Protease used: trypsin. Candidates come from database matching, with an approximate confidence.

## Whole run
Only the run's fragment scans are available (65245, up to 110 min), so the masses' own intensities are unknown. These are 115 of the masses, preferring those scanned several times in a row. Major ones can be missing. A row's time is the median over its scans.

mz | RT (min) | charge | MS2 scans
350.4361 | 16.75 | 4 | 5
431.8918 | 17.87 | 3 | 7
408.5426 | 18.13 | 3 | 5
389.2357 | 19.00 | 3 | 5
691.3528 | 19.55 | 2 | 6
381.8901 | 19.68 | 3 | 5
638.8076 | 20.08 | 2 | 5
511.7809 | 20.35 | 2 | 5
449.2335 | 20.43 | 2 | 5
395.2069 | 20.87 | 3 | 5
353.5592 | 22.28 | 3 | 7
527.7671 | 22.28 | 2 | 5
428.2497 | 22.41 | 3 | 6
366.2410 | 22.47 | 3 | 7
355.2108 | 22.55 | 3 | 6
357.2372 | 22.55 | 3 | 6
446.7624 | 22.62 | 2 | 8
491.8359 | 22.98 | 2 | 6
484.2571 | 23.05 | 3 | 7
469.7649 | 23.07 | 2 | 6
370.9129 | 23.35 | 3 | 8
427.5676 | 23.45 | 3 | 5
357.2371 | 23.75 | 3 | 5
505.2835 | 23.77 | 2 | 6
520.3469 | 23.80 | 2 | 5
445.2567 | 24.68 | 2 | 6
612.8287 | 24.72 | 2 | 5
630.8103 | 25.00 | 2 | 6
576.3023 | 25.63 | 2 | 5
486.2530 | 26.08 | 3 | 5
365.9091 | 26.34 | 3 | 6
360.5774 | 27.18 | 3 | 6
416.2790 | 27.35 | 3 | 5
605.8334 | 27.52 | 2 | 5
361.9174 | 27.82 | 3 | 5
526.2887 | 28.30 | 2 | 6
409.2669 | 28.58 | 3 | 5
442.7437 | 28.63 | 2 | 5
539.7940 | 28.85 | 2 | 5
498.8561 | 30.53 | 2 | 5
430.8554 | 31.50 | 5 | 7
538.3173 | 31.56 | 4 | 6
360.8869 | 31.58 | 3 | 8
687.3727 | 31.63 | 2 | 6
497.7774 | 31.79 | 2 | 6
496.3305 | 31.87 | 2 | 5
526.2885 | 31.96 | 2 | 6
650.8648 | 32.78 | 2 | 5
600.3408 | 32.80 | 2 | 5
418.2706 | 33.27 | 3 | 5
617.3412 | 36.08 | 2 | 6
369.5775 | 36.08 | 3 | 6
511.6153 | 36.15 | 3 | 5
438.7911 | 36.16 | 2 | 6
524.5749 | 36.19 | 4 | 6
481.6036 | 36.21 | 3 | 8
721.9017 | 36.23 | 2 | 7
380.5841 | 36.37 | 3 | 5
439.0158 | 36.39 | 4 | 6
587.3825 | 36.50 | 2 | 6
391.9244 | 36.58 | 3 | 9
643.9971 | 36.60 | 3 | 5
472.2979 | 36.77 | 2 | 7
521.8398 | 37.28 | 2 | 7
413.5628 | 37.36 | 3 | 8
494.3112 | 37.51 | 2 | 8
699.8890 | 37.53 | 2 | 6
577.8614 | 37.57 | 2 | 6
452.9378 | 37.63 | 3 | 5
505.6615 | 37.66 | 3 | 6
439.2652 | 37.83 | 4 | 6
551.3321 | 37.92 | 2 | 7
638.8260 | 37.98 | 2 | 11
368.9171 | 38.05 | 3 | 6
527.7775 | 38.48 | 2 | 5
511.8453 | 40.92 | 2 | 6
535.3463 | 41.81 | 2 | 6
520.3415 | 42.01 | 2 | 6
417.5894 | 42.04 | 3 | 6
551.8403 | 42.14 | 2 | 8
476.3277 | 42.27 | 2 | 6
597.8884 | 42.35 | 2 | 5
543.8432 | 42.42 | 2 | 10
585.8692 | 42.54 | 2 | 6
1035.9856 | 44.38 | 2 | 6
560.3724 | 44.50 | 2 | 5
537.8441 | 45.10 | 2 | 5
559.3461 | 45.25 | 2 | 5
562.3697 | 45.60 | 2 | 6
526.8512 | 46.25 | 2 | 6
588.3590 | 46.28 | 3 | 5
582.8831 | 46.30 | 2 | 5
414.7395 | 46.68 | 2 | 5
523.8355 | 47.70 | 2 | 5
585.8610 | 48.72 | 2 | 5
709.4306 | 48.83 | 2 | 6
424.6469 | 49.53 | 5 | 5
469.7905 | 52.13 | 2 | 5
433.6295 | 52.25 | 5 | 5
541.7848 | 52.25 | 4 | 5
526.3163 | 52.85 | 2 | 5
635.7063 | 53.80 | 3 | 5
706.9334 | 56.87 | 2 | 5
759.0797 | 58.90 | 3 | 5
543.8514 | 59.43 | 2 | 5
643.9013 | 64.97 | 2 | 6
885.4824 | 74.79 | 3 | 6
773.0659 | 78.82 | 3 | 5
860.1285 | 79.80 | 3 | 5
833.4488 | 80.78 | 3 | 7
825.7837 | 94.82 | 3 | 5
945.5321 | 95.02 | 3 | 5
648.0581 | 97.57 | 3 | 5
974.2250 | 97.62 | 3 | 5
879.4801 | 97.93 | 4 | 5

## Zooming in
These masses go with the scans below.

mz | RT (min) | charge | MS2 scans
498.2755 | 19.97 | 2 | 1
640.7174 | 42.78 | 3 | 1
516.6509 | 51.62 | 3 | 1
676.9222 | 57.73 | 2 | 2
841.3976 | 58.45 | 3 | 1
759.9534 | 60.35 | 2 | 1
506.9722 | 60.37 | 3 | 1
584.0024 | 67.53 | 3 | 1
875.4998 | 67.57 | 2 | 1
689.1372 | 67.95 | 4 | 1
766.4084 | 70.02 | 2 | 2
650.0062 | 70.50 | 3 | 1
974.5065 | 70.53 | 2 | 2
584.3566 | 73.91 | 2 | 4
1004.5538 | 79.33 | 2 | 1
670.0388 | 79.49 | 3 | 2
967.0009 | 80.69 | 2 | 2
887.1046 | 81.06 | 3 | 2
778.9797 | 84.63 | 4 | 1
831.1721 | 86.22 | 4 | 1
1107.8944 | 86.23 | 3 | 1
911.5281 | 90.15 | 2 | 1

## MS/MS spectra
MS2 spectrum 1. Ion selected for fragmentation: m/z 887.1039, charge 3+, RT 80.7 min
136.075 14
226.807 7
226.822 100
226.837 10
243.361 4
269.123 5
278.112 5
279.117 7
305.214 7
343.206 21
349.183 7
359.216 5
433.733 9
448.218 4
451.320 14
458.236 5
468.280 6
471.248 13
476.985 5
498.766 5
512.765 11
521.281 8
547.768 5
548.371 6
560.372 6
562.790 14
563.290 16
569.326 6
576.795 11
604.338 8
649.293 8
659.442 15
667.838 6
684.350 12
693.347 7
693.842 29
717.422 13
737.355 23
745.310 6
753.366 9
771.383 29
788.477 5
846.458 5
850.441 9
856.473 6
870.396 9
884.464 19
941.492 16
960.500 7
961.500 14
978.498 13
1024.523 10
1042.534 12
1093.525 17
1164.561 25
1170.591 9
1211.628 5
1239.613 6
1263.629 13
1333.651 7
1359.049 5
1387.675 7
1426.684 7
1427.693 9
Assignments:
ion	m/z
b1 +[TMTpro]-Y	468.280
b2 +T	569.326
b3 +D	684.350
b5 +TV	884.464
b6 +G	941.492
b7 +T	1042.534
b8 +Q	1170.591
b9 +Y	1333.651
y8-NH3++	448.218
b7-H2O	1024.523
a5	856.473
imm Y	136.075
cleaved tag	305.214
ID: [TMTpro]-YTDTVGTQYVADQLAMYASTR selected as M+1
Reliability: more likely than not

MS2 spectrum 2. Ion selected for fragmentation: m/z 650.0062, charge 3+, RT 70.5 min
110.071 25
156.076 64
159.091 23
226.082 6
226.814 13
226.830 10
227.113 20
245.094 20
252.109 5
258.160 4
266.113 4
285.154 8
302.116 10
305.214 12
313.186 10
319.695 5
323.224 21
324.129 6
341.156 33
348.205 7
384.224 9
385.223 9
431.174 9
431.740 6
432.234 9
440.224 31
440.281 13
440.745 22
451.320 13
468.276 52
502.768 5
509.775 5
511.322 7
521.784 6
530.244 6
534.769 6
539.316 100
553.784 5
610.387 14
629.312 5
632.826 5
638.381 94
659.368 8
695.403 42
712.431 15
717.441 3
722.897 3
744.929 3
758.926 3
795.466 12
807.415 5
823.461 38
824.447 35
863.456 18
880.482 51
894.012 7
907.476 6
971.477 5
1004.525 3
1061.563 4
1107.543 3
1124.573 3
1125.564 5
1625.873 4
Assignments:
ion	m/z
y1 +H	156.076
y2 +A	227.113
y3 +N	341.156
y4 +V	440.224
y7 +WVV	824.447
y8 +M[Oxidation]	971.477
y9++ +P	534.769
b1 +[TMTpro]-Y	468.276
b2 +A	539.316
b3 +V	638.381
b4 +G	695.403
b5 +Q	823.461
b6 +G	880.482
b8 +PM[Oxidation]	1124.573
y3-NH3	324.129
y7-NH3	807.415
y8-CH4SO	907.476
y9-CH4SO	1004.525
y9-CH4SO++	502.768
b6-NH3	863.456
b8-NH3	1107.543
a1	440.281
a2	511.322
a3	610.387
a5	795.466
int. PM[Oxidation]	245.094
int. VGQ	285.154
int. GPM[Oxidation]	302.116
int. VVN	313.186
int. VVNA	384.224
int. WVV	385.223
int. PM[Oxidation]W	431.174
int. PM[Oxidation]WV	530.244
int. PM[Oxidation]WVV	629.312
imm H	110.071
imm W	159.091
cleaved tag	305.214
ID: [TMTpro]-YAVGQGPM[Oxidation]WVVVNAH
Reliability: almost certain

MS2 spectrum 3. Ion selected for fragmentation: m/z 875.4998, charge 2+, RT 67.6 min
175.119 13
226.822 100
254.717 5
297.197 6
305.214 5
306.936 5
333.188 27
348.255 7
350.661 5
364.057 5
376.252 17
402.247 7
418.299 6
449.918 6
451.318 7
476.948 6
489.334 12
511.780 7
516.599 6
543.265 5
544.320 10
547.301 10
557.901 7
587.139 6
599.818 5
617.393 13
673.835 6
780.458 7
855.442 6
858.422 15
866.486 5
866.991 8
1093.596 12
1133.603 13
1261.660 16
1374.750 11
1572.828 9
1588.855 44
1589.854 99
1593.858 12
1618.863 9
Assignments:
ion	m/z
y1 +R	175.119
y3 +LN	402.247
y5 +AA	544.320
y10	1133.603
y11 +Q	1261.660
y12 +I	1374.750
b1 +[TMTpro]-A	376.252
b2 +I	489.334
b3 +Q	617.393
b4 +Y	780.458
b7 +NQA	1093.596
a1	348.255
precursor-H2O++	866.486
precursor-NH3++	866.991
cleaved tag	305.214
ID: [TMTpro]-AIQYNQAIAALNR
Reliability: almost certain

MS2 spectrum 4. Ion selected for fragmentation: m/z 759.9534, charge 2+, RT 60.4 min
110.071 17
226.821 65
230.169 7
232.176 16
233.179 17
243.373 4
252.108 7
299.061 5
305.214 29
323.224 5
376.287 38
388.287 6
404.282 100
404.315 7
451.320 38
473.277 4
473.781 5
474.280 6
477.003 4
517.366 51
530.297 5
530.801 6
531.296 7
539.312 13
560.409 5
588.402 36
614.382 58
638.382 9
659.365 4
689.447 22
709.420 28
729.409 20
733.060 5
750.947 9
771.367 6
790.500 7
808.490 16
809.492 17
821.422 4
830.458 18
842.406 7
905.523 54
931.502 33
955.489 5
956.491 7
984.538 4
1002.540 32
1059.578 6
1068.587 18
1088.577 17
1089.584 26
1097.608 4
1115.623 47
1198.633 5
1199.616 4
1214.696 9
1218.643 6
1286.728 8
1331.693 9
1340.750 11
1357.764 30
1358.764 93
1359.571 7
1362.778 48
Assignments:
ion	m/z
y1 +K[TMTpro]	451.320
y2 +Y	614.382
y3 +D	729.409
y4 +T	830.458
y5 +T	931.502
y6 +A	1002.540
y7 +L	1115.623
b1 +[TMTpro]-V	404.282
b2 +L	517.366
b3 +A	588.402
b4 +T	689.447
b5 +T	790.500
b6 +D	905.523
b7 +Y	1068.587
y6-H2O	984.538
y7-H2O	1097.608
a1	376.287
a3	560.409
precursor-H2O++	750.947
cleaved tag	305.214
ID: [TMTpro]-VLATTDYK[TMTpro]
Reliability: almost certain
Further peaks fit a co-eluting peptide: [TMTpro]-SFVAVHNQPGLYVGQQAR, charge 3, m/z 759.08; its peaks: b2 539.312, b3 638.382, b4 709.420, b5 808.490, y7 821.422, y10 1088.577

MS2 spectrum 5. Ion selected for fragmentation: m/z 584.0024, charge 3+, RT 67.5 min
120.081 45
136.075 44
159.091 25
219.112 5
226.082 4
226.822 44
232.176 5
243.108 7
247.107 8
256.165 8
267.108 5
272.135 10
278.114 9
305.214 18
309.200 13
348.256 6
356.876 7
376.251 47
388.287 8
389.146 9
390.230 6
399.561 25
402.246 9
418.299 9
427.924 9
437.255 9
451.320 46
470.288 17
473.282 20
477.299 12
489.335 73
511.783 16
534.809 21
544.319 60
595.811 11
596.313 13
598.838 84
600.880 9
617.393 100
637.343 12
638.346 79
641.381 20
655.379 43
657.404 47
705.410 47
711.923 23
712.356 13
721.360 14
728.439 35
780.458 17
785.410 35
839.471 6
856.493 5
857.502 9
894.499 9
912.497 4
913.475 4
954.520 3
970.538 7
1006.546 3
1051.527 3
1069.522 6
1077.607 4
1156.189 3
Same neutral mass as scan 3, at another charge and at about the same time. Recurring here: scan 3's b1, b2, b3, b4, y3 and y5.
Assignments:
ion	m/z
y3 +LNR	402.246
y4 +A	473.282
y5 +A	544.319
y6 +I	657.404
y7 +A	728.439
y8 +Q	856.493
y9 +N	970.538
b1 +[TMTpro]-A	376.251
b2 +I	489.335
b3 +Q	617.393
b4 +Y	780.458
b5 +N	894.499
y2-NH3	272.135
y8-NH3	839.471
a1	348.256
int. AIA	256.165
imm Y	136.075
cleaved tag	305.214
ID: [TMTpro]-AIQYNQAIAALNR
Reliability: almost certain

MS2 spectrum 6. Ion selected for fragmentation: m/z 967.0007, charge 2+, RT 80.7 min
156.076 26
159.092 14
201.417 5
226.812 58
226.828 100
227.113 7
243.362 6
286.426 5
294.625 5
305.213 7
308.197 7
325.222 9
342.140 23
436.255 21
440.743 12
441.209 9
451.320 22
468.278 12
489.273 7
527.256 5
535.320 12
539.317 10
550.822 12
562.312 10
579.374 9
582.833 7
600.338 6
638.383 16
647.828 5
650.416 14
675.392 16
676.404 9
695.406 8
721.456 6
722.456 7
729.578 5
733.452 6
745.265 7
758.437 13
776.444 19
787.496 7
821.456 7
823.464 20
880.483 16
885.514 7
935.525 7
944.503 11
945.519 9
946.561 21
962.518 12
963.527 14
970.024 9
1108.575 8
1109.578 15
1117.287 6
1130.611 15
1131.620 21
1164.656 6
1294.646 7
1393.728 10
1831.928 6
Compared with scan 2, this peptide measures about 15.01 Da lighter. Recurring here: scan 2's b1, b2, b3, b4, b5, b6, y1 and y2.
Assignments:
ion	m/z
y1 +H	156.076
y2 +A	227.113
y3 +N[Deamidated]	342.140
y4 +V	441.209
b1 +[TMTpro]-Y	468.278
b2 +A	539.317
b3 +V	638.383
b4 +G	695.406
b5 +Q	823.464
b6 +G	880.483
b8 +PM	1108.575
b9 +W	1294.646
b10 +V	1393.728
imm W	159.092
cleaved tag	305.213
ID: [TMTpro]-YAVGQGPMWVVVN[Deamidated]AH
Reliability: almost certain

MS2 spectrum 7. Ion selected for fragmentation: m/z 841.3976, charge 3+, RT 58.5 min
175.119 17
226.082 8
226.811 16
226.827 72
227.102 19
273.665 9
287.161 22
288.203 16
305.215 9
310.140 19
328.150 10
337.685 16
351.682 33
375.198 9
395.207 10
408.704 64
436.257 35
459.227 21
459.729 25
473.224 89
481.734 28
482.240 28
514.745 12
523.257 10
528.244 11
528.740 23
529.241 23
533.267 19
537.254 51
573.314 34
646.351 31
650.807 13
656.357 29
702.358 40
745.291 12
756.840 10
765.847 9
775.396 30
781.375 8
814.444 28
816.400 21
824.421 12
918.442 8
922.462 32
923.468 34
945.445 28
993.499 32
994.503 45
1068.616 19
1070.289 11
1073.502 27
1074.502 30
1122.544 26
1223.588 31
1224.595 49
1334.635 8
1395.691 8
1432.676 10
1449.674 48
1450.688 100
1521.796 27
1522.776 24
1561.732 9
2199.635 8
Assignments: nothing assigned
ID: no reliable match

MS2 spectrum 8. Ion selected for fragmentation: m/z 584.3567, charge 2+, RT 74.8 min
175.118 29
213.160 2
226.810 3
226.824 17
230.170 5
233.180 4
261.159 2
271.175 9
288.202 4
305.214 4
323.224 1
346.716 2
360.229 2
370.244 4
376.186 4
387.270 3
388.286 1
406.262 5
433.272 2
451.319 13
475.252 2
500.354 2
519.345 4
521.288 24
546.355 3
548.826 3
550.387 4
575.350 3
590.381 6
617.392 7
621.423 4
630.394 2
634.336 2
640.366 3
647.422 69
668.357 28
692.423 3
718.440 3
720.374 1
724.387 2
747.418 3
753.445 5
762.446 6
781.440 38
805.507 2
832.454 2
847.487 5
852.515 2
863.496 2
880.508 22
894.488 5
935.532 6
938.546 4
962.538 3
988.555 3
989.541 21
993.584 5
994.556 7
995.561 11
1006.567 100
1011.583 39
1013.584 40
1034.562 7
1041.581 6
Assignments:
ion	m/z
y1 +R	175.118
y2 +L	288.202
y3 +V	387.270
y4 +L	500.354
y5 +F	647.422
y6 +D	762.446
b1 +[TMTpro]-T	406.262
b2 +D	521.288
b3 +F	668.357
b4 +L	781.440
b5 +V	880.508
b6 +L	993.584
y2-NH3	271.175
y3-NH3	370.244
y5-NH3	630.394
a3	640.366
a4	753.445
a5	852.515
precursor-H2O++	575.350
int. LV	213.160
int. FL	261.159
int. FLV	360.229
int. DFL	376.186
int. DFLV	475.252
cleaved tag	305.214
ID: [TMTpro]-TDFLVLR
Reliability: highly likely

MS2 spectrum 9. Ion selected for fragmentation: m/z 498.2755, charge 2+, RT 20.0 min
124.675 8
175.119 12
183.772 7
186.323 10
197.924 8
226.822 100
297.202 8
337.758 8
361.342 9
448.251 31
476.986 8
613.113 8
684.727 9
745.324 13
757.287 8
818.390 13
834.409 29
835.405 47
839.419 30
Assignments: nothing assigned
ID: not identified

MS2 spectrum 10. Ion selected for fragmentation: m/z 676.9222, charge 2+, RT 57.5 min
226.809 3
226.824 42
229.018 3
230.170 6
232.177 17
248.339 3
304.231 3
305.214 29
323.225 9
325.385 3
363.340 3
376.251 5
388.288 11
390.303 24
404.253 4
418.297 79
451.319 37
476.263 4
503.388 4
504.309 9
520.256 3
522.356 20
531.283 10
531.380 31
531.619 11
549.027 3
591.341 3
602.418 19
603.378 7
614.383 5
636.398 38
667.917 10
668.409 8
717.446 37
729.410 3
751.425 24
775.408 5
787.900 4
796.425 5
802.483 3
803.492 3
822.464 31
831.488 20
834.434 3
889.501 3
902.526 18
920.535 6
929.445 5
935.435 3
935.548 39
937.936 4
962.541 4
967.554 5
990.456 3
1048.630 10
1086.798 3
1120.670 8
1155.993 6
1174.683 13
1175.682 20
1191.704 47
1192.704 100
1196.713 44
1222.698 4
Assignments:
ion	m/z
y1 +K[TMTpro]	451.319
y2 +A	522.356
y3 +N	636.398
y4 +D	751.425
y5 +A	822.464
y6 +L	935.548
b1 +[TMTpro]-L	418.297
b2 +L	531.380
b3 +A	602.418
b4 +D	717.446
b5 +N	831.488
b6 +A	902.526
a1	390.303
a2	503.388
a5	803.492
precursor-H2O++	667.917
precursor-NH3++	668.409
cleaved tag	305.214
ID: [TMTpro]-LLADNAK[TMTpro]
Reliability: almost certain

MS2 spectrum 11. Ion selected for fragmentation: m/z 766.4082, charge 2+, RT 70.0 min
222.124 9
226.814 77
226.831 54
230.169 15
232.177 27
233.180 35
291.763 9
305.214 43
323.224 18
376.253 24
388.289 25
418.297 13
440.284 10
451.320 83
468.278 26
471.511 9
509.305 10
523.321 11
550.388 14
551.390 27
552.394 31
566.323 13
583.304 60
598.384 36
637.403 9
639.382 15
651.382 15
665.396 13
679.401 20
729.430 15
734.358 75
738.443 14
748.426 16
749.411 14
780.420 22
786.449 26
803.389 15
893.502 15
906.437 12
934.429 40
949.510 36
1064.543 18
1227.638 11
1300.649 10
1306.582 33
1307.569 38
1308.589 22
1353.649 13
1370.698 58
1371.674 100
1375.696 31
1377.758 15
Assignments:
ion	m/z
y1 +K[TMTpro]	451.320
y2 +F	598.384
y3 +M	729.430
y4 +G	786.449
y5 +Y	949.510
y6 +D	1064.543
b1 +[TMTpro]-Y	468.278
b2 +D	583.304
b4 +YG	803.389
b5 +M	934.429
a1	440.284
a5	906.437
cleaved tag	305.214
ID: [TMTpro]-YDYGMFK[TMTpro]
Reliability: almost certain

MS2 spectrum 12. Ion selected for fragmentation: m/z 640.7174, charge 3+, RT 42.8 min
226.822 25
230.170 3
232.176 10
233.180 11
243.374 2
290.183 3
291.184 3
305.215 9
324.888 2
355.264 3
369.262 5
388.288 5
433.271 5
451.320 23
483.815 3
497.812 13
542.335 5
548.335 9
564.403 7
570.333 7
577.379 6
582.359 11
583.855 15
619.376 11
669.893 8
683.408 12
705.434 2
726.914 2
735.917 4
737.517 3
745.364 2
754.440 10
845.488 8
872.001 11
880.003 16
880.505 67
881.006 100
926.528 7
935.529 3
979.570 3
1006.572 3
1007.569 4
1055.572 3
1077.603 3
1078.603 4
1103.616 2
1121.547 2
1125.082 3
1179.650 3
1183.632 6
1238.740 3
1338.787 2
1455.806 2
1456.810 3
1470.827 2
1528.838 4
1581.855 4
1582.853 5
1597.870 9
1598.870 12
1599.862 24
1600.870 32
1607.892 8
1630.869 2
Assignments:
ion	m/z
y1 +K[TMTpro]	451.320
y2 +M	582.359
y3 +T	683.408
y4 +A	754.440
y6 +TA	926.528
y7 +E	1055.572
y8 +Q	1183.632
b1 +[TMTpro]-K[TMTpro]	737.517
b1++	369.262
b3++ +QE	497.812
b4++ +T	548.335
b5++ +A	583.855
b6++ +A	619.376
b7 +T	1338.787
b7++	669.893
cleaved tag	305.215
ID: [TMTpro]-K[TMTpro]QETAATMK[TMTpro]
Reliability: almost certain

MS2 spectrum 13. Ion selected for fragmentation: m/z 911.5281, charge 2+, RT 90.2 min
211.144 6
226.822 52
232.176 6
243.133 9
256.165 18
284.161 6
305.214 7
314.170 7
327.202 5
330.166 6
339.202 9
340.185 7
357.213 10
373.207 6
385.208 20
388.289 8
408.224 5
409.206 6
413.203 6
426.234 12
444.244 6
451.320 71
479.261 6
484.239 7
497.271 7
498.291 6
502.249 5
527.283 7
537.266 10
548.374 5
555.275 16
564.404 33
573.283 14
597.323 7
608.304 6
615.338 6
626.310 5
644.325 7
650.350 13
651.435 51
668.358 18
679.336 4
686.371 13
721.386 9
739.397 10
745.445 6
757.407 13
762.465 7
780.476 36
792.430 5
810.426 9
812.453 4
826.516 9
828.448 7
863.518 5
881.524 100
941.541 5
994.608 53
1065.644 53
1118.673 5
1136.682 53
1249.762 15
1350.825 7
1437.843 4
Assignments:
ion	m/z
y1 +K[TMTpro]	451.320
y2 +L	564.404
y3 +S	651.435
y4 +E	780.476
y5 +T	881.524
y6 +I	994.608
y7 +A	1065.644
y8 +A	1136.682
y9 +L	1249.762
y10 +T	1350.825
y11 +S	1437.843
b3 +AAL	256.165
b4 +E	385.208
b6 +ST	573.283
b7 +L	686.371
b8 +A	757.407
b9 +A	828.448
y4-H2O	762.465
y5-H2O	863.518
y8-H2O	1118.673
b6-H2O	555.275
b7-H2O	668.358
b8-H2O	739.397
b9-H2O	810.426
a4	357.213
int. LE	243.133
int. ALE	314.170
int. LES	330.166
int. STLA	373.207
cleaved tag	305.214
ID: AALESTLAAITESLK[TMTpro]
Reliability: almost certain

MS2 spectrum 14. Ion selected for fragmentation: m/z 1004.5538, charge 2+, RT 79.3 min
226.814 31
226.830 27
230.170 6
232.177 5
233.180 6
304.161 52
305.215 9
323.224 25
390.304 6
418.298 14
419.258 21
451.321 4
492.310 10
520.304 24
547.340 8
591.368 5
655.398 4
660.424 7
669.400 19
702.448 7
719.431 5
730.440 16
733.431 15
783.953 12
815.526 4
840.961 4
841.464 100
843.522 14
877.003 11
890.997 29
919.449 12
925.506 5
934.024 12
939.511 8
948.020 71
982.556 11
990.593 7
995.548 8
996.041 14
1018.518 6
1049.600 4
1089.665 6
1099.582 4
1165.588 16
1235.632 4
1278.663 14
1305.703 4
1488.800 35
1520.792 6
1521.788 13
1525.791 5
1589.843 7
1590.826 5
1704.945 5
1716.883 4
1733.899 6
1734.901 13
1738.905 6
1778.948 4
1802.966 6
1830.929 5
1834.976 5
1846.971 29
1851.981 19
Assignments:
ion	m/z
y2 +ER	304.161
y9	919.449
y10 +V	1018.518
y11 +F	1165.588
y12 +I	1278.663
y14 +PI	1488.800
y15 +T	1589.843
b1 +[TMTpro]-N	419.258
b2 +T	520.304
b4 +PI	730.440
b5 +I	843.522
b6 +F	990.593
b7 +V	1089.665
b14	1704.945
a2	492.310
a4	702.448
a5	815.526
precursor-H2O++	995.548
precursor-NH3++	996.041
cleaved tag	305.215
ID: [TMTpro]-NTPIIFVSGAATIDER
Reliability: highly likely

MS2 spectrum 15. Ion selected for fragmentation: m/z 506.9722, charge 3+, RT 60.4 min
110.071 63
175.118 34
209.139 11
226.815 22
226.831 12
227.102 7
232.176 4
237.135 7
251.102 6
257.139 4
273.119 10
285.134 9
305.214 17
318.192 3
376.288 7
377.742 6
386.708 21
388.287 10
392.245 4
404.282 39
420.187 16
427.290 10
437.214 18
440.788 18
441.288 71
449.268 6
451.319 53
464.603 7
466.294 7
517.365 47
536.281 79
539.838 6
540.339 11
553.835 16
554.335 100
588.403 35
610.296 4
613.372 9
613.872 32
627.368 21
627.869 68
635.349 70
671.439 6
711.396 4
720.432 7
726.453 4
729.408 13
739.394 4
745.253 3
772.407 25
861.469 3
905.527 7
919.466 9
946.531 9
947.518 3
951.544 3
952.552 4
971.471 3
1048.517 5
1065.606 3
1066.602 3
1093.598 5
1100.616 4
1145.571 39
The same neutral mass as scan 4, in a different charge state and at about the same time. Recurring here: that scan's b1, b2, b3, b6, y1 and y3.
Assignments:
ion	m/z
y1 +K[TMTpro]	451.319
y3 +DY	729.408
b1 +[TMTpro]-V	404.282
b2 +L	517.365
b3 +A	588.403
b6 +TTD	905.527
y3-H2O	711.396
b4-H2O	671.439
a1	376.288
cleaved tag	305.214
ID: [TMTpro]-VLATTDYK[TMTpro]
Reliability: almost certain
Further peaks fit a co-eluting peptide: [TMTpro]-SGK[TMTpro]PEFHVVFDR, charge 4, m/z 507.29; its peaks: y1 175.118, y3 437.214, b2 449.268, y4 536.281, y5 635.349, y6 772.407, y8 1048.517, y9 1145.571

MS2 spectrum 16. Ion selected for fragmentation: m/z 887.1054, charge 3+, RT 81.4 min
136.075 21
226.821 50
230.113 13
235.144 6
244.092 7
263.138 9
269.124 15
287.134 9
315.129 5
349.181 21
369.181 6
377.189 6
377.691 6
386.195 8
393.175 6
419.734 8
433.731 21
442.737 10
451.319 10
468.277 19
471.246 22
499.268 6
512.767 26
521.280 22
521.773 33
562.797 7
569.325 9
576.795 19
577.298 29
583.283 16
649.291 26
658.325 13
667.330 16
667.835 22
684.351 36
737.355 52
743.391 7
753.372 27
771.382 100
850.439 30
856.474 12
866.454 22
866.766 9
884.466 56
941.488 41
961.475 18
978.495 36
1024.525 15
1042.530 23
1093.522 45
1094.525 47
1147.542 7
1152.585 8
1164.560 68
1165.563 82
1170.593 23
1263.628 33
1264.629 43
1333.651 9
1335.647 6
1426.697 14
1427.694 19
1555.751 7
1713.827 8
Assignments:
ion	m/z
b1 +[TMTpro]-Y	468.277
b2 +T	569.325
b3 +D	684.351
b5 +TV	884.466
b6 +G	941.488
b7 +T	1042.530
b8 +Q	1170.593
b9 +Y	1333.651
b5-H2O	866.454
b7-H2O	1024.525
b8-H2O	1152.585
a5	856.474
imm Y	136.075
ID: [TMTpro]-YTDTVGTQYVADQLAMYASTR selected as M+1
Reliability: highly likely

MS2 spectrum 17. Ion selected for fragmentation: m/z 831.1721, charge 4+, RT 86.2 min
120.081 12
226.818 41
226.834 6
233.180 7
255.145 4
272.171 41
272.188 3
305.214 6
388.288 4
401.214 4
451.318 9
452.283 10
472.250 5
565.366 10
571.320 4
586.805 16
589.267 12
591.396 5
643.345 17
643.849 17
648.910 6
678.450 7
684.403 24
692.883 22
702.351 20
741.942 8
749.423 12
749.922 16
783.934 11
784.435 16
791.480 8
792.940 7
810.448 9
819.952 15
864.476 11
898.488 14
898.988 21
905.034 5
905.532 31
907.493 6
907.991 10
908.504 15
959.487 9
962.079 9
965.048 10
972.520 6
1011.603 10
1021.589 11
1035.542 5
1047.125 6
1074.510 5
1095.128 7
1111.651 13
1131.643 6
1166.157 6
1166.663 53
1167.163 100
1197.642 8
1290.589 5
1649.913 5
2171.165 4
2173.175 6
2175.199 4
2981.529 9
Assignments:
ion	m/z
y5	589.267
y6 +I	702.351
y7++ +V	401.214
y9 +GT	959.487
y10 +D	1074.510
y12 +ES	1290.589
b7	1035.542
b8++ +H	586.805
b9++ +L	643.345
b10++ +V	692.883
b11++ +L	749.423
b12++ +S	792.940
b15++ +AAS	907.493
b12-H2O++	783.934
b13-NH3++	819.952
b15-H2O++	898.488
b16-NH3++	972.520
imm F	120.081
cleaved tag	305.214
b9++ isotope	643.849
b11++ isotope	749.922
b12-H2O++ isotope	784.435
b15-H2O++ isotope	898.988
b15++ isotope	907.991
ID: [TMTpro]-TAIMENAHLVLSAASFAESDGTVINNEGR
Reliability: highly likely
Further peaks fit a co-eluting peptide: [TMTpro]-FILGEK[TMTpro]GEVLDIVAEPR, charge 3, m/z 831.82; its peaks: y2 272.171, y4 472.250, b2 565.366, y5 571.320, b3 678.450, y6 684.403, y11 1197.642

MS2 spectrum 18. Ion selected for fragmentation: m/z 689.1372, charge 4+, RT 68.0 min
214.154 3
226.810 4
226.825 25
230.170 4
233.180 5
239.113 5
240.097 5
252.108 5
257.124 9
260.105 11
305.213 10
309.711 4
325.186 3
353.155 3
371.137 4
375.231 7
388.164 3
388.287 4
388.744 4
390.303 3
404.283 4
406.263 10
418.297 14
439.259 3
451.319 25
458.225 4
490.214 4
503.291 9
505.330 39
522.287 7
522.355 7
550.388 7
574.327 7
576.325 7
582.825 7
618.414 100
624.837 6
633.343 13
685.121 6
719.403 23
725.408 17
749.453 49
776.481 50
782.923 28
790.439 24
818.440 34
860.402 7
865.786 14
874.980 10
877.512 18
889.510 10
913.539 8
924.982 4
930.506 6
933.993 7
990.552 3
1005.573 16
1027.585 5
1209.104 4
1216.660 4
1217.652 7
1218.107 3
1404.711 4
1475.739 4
Assignments:
ion	m/z
y1 +K[TMTpro]	451.319
y2 +V	550.388
y4 +PE	776.481
y4++	388.744
y5 +H	913.539
y6 +N	1027.585
y7++ +H	582.825
y8++ +T	633.343
y10++ +AI	725.408
y11++ +N[Deamidated]	782.923
y11+++	522.287
y12++ +A	818.440
y13++ +I	874.980
b1 +[TMTpro]-T	406.263
b2 +V	505.330
b3 +L	618.414
b4 +M	749.453
b5 +Q	877.512
b6 +Q	1005.573
y8-NH3++	624.837
y14-NH3++	930.506
int. TH	239.113
int. HN	252.108
int. QQ	257.124
int. MQ	260.105
int. THN	353.155
int. MQQ	388.164
int. THNH	490.214
cleaved tag	305.213
ID: [TMTpro]-TVLMQQIAN[Deamidated]AITHNHPEVK[TMTpro]
Reliability: almost certain

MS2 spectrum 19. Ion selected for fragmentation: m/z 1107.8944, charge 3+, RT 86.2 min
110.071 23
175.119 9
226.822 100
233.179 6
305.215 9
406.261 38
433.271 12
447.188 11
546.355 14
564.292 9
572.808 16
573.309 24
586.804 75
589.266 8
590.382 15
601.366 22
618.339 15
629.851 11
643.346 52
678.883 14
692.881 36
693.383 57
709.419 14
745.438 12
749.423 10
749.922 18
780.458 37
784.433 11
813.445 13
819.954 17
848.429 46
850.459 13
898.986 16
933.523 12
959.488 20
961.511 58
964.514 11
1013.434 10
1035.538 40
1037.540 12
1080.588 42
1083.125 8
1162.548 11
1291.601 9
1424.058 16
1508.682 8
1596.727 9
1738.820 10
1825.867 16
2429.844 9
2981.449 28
The same neutral mass as scan 17, at another charge and at about the same time. Recurring here: that scan's b7, b8++, b9++, b10++, b11++, y5 and y9.
Assignments:
ion	m/z
y1 +R	175.119
y5	589.266
y9	959.488
y14	1508.682
b1 +[TMTpro]-T	406.261
b3 +AI	590.382
b5 +ME	850.459
b6 +N	964.514
b7 +A	1035.538
b8++ +H	586.804
b9++ +L	643.346
b10++ +V	692.881
b11++ +L	749.423
b15-NH3++	898.986
imm H	110.071
cleaved tag	305.215
b10++ isotope	693.383
b11++ isotope	749.922
ID: [TMTpro]-TAIMENAHLVLSAASFAESDGTVINNEGR
Reliability: highly likely

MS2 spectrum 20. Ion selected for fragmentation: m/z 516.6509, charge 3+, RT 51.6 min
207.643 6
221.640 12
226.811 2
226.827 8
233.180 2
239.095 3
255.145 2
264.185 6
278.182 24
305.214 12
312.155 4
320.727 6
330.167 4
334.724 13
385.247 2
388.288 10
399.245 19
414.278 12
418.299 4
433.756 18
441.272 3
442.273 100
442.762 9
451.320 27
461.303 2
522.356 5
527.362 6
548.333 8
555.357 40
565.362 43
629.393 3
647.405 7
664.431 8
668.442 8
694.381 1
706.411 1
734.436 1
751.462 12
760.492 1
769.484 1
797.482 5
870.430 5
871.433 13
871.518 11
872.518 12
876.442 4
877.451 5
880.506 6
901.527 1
Assignments:
ion	m/z
y1 +K[TMTpro]	451.320
y2 +N	565.362
y3 +V	664.431
y4 +S	751.462
y5 +E	880.506
b1 +[TMTpro]-H	442.273
b1++	221.640
b2 +I	555.357
b2++	278.182
b3 +L	668.442
b3++	334.724
b4 +E	797.482
b4++	399.245
b5++ +S	442.762
y2-NH3	548.333
y3-NH3	647.405
y4-NH3	734.436
b5-H2O++	433.756
a1	414.278
a2	527.362
a4	769.484
int. LES-H2O	312.155
int. LES	330.167
cleaved tag	305.214
ID: [TMTpro]-HILESVNK[TMTpro]
Reliability: almost certain

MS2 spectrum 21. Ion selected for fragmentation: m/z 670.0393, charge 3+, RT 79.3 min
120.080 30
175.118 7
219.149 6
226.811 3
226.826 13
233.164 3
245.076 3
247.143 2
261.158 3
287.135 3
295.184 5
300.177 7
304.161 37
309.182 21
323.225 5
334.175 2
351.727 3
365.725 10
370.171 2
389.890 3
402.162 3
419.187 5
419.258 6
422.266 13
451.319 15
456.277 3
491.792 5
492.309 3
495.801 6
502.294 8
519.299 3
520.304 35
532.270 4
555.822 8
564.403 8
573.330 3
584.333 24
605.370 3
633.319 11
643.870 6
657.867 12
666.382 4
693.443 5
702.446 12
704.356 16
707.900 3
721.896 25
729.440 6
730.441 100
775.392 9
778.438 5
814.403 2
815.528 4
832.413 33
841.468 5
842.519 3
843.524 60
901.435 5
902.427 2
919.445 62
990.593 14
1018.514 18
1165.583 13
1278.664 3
The same neutral mass as scan 14, in a different charge state and at about the same time. The peaks in common include scan 14's b4, b5, b6, y2, y9, y10, y11 and y12.
Assignments:
ion	m/z
y1 +R	175.118
y2 +E	304.161
y3 +D	419.187
y4 +I	532.270
y5 +T	633.319
y6 +A	704.356
y7 +A	775.392
y8 +G	832.413
y9 +S	919.445
y10 +V	1018.514
y11 +F	1165.583
y12 +I	1278.664
b1 +[TMTpro]-N	419.258
b2 +T	520.304
b4 +PI	730.441
b5 +I	843.524
b6 +F	990.593
y2-NH3	287.135
y3-NH3	402.162
y8-H2O	814.403
y9-H2O	901.435
y9-NH3	902.427
b2-H2O	502.294
a2	492.309
a4	702.446
a5	815.528
int. FV-CO	219.149
int. IF-CO	233.164
int. DE	245.076
int. FV	247.143
int. IF	261.158
int. FVS	334.175
imm F	120.080
ID: [TMTpro]-NTPIIFVSGAATIDER
Reliability: almost certain

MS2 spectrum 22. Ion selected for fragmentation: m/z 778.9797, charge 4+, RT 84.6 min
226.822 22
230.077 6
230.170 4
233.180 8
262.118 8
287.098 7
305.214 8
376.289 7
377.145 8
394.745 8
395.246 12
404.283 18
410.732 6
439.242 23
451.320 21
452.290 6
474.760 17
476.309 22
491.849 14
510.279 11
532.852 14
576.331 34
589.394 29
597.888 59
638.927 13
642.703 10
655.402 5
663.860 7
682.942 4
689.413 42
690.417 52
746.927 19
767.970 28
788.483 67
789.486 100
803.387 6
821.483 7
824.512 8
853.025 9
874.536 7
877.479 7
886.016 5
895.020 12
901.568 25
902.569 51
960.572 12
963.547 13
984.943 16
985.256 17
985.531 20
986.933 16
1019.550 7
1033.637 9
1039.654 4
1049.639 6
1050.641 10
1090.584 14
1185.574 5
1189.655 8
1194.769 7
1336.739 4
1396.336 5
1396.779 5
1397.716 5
Assignments:
ion	m/z
y1 +K[TMTpro]	451.320
y3++ +K[TMTpro]V	491.849
y5 +PD	1194.769
y5++	597.888
y6++ +D	655.402
b1 +[TMTpro]-V	404.283
b3++ +K[TMTpro]D	476.309
b4++ +I	532.852
b5++ +I	589.394
b6++ +V	638.927
b8++ +EQ[Deamidated]	767.970
b9++ +L	824.512
b10++ +G	853.025
a1	376.289
cleaved tag	305.214
ID: [TMTpro]-VK[TMTpro]DIIVEQ[Deamidated]LGVDPDK[TMTpro]VK[TMTpro]
Reliability: highly likely

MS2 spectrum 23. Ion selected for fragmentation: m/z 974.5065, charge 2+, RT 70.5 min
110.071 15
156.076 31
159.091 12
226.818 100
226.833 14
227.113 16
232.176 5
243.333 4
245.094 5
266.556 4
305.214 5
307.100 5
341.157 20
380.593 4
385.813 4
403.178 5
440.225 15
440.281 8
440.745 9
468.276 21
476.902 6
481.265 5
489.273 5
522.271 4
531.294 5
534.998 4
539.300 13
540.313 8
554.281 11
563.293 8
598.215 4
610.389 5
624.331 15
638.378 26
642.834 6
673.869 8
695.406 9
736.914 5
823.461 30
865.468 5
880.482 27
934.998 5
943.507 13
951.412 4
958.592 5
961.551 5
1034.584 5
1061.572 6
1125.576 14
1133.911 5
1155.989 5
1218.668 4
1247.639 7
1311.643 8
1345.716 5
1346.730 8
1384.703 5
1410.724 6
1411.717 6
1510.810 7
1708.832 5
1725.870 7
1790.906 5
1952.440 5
The same neutral mass as scan 2, at another charge and at about the same time. Shared peaks include scan 2's b3, b4, b5, b6, y1, y2, y3 and y4.
Assignments:
ion	m/z
y1 +H	156.076
y2 +A	227.113
y3 +N	341.157
y4 +V	440.225
b1 +[TMTpro]-Y	468.276
b3 +AV	638.378
b4 +G	695.406
b5 +Q	823.461
b6 +G	880.482
y5-NH3	522.271
b10-CH4SO	1345.716
a1	440.281
a3	610.389
imm H	110.071
imm W	159.091
cleaved tag	305.214
ID: [TMTpro]-YAVGQGPM[Oxidation]WVVVNAH
Reliability: almost certain

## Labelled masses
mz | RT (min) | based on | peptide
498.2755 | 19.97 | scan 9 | unknown
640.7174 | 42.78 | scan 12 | [TMTpro]-K[TMTpro]QETAATMK[TMTpro]
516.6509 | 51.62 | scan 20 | [TMTpro]-HILESVNK[TMTpro]
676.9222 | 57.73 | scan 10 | [TMTpro]-LLADNAK[TMTpro]
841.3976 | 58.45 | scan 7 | unknown
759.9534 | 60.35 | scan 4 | [TMTpro]-VLATTDYK[TMTpro]
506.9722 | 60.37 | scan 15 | [TMTpro]-VLATTDYK[TMTpro]
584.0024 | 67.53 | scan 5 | [TMTpro]-AIQYNQAIAALNR
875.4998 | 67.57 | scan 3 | [TMTpro]-AIQYNQAIAALNR
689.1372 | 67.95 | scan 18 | [TMTpro]-TVLMQQIAN[Deamidated]AITHNHPEVK[TMTpro]
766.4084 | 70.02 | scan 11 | [TMTpro]-YDYGMFK[TMTpro]
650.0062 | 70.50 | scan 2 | [TMTpro]-YAVGQGPM[Oxidation]WVVVNAH
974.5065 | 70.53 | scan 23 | [TMTpro]-YAVGQGPM[Oxidation]WVVVNAH
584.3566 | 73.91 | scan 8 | [TMTpro]-TDFLVLR
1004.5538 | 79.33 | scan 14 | [TMTpro]-NTPIIFVSGAATIDER
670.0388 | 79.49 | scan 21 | [TMTpro]-NTPIIFVSGAATIDER
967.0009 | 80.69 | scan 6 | [TMTpro]-YAVGQGPMWVVVN[Deamidated]AH
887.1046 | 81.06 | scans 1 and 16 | [TMTpro]-YTDTVGTQYVADQLAMYASTR selected as M+1
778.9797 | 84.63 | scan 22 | [TMTpro]-VK[TMTpro]DIIVEQ[Deamidated]LGVDPDK[TMTpro]VK[TMTpro]
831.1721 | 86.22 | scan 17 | [TMTpro]-TAIMENAHLVLSAASFAESDGTVINNEGR
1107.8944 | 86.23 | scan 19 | [TMTpro]-TAIMENAHLVLSAASFAESDGTVINNEGR
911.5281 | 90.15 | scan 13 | AALESTLAAITESLK[TMTpro]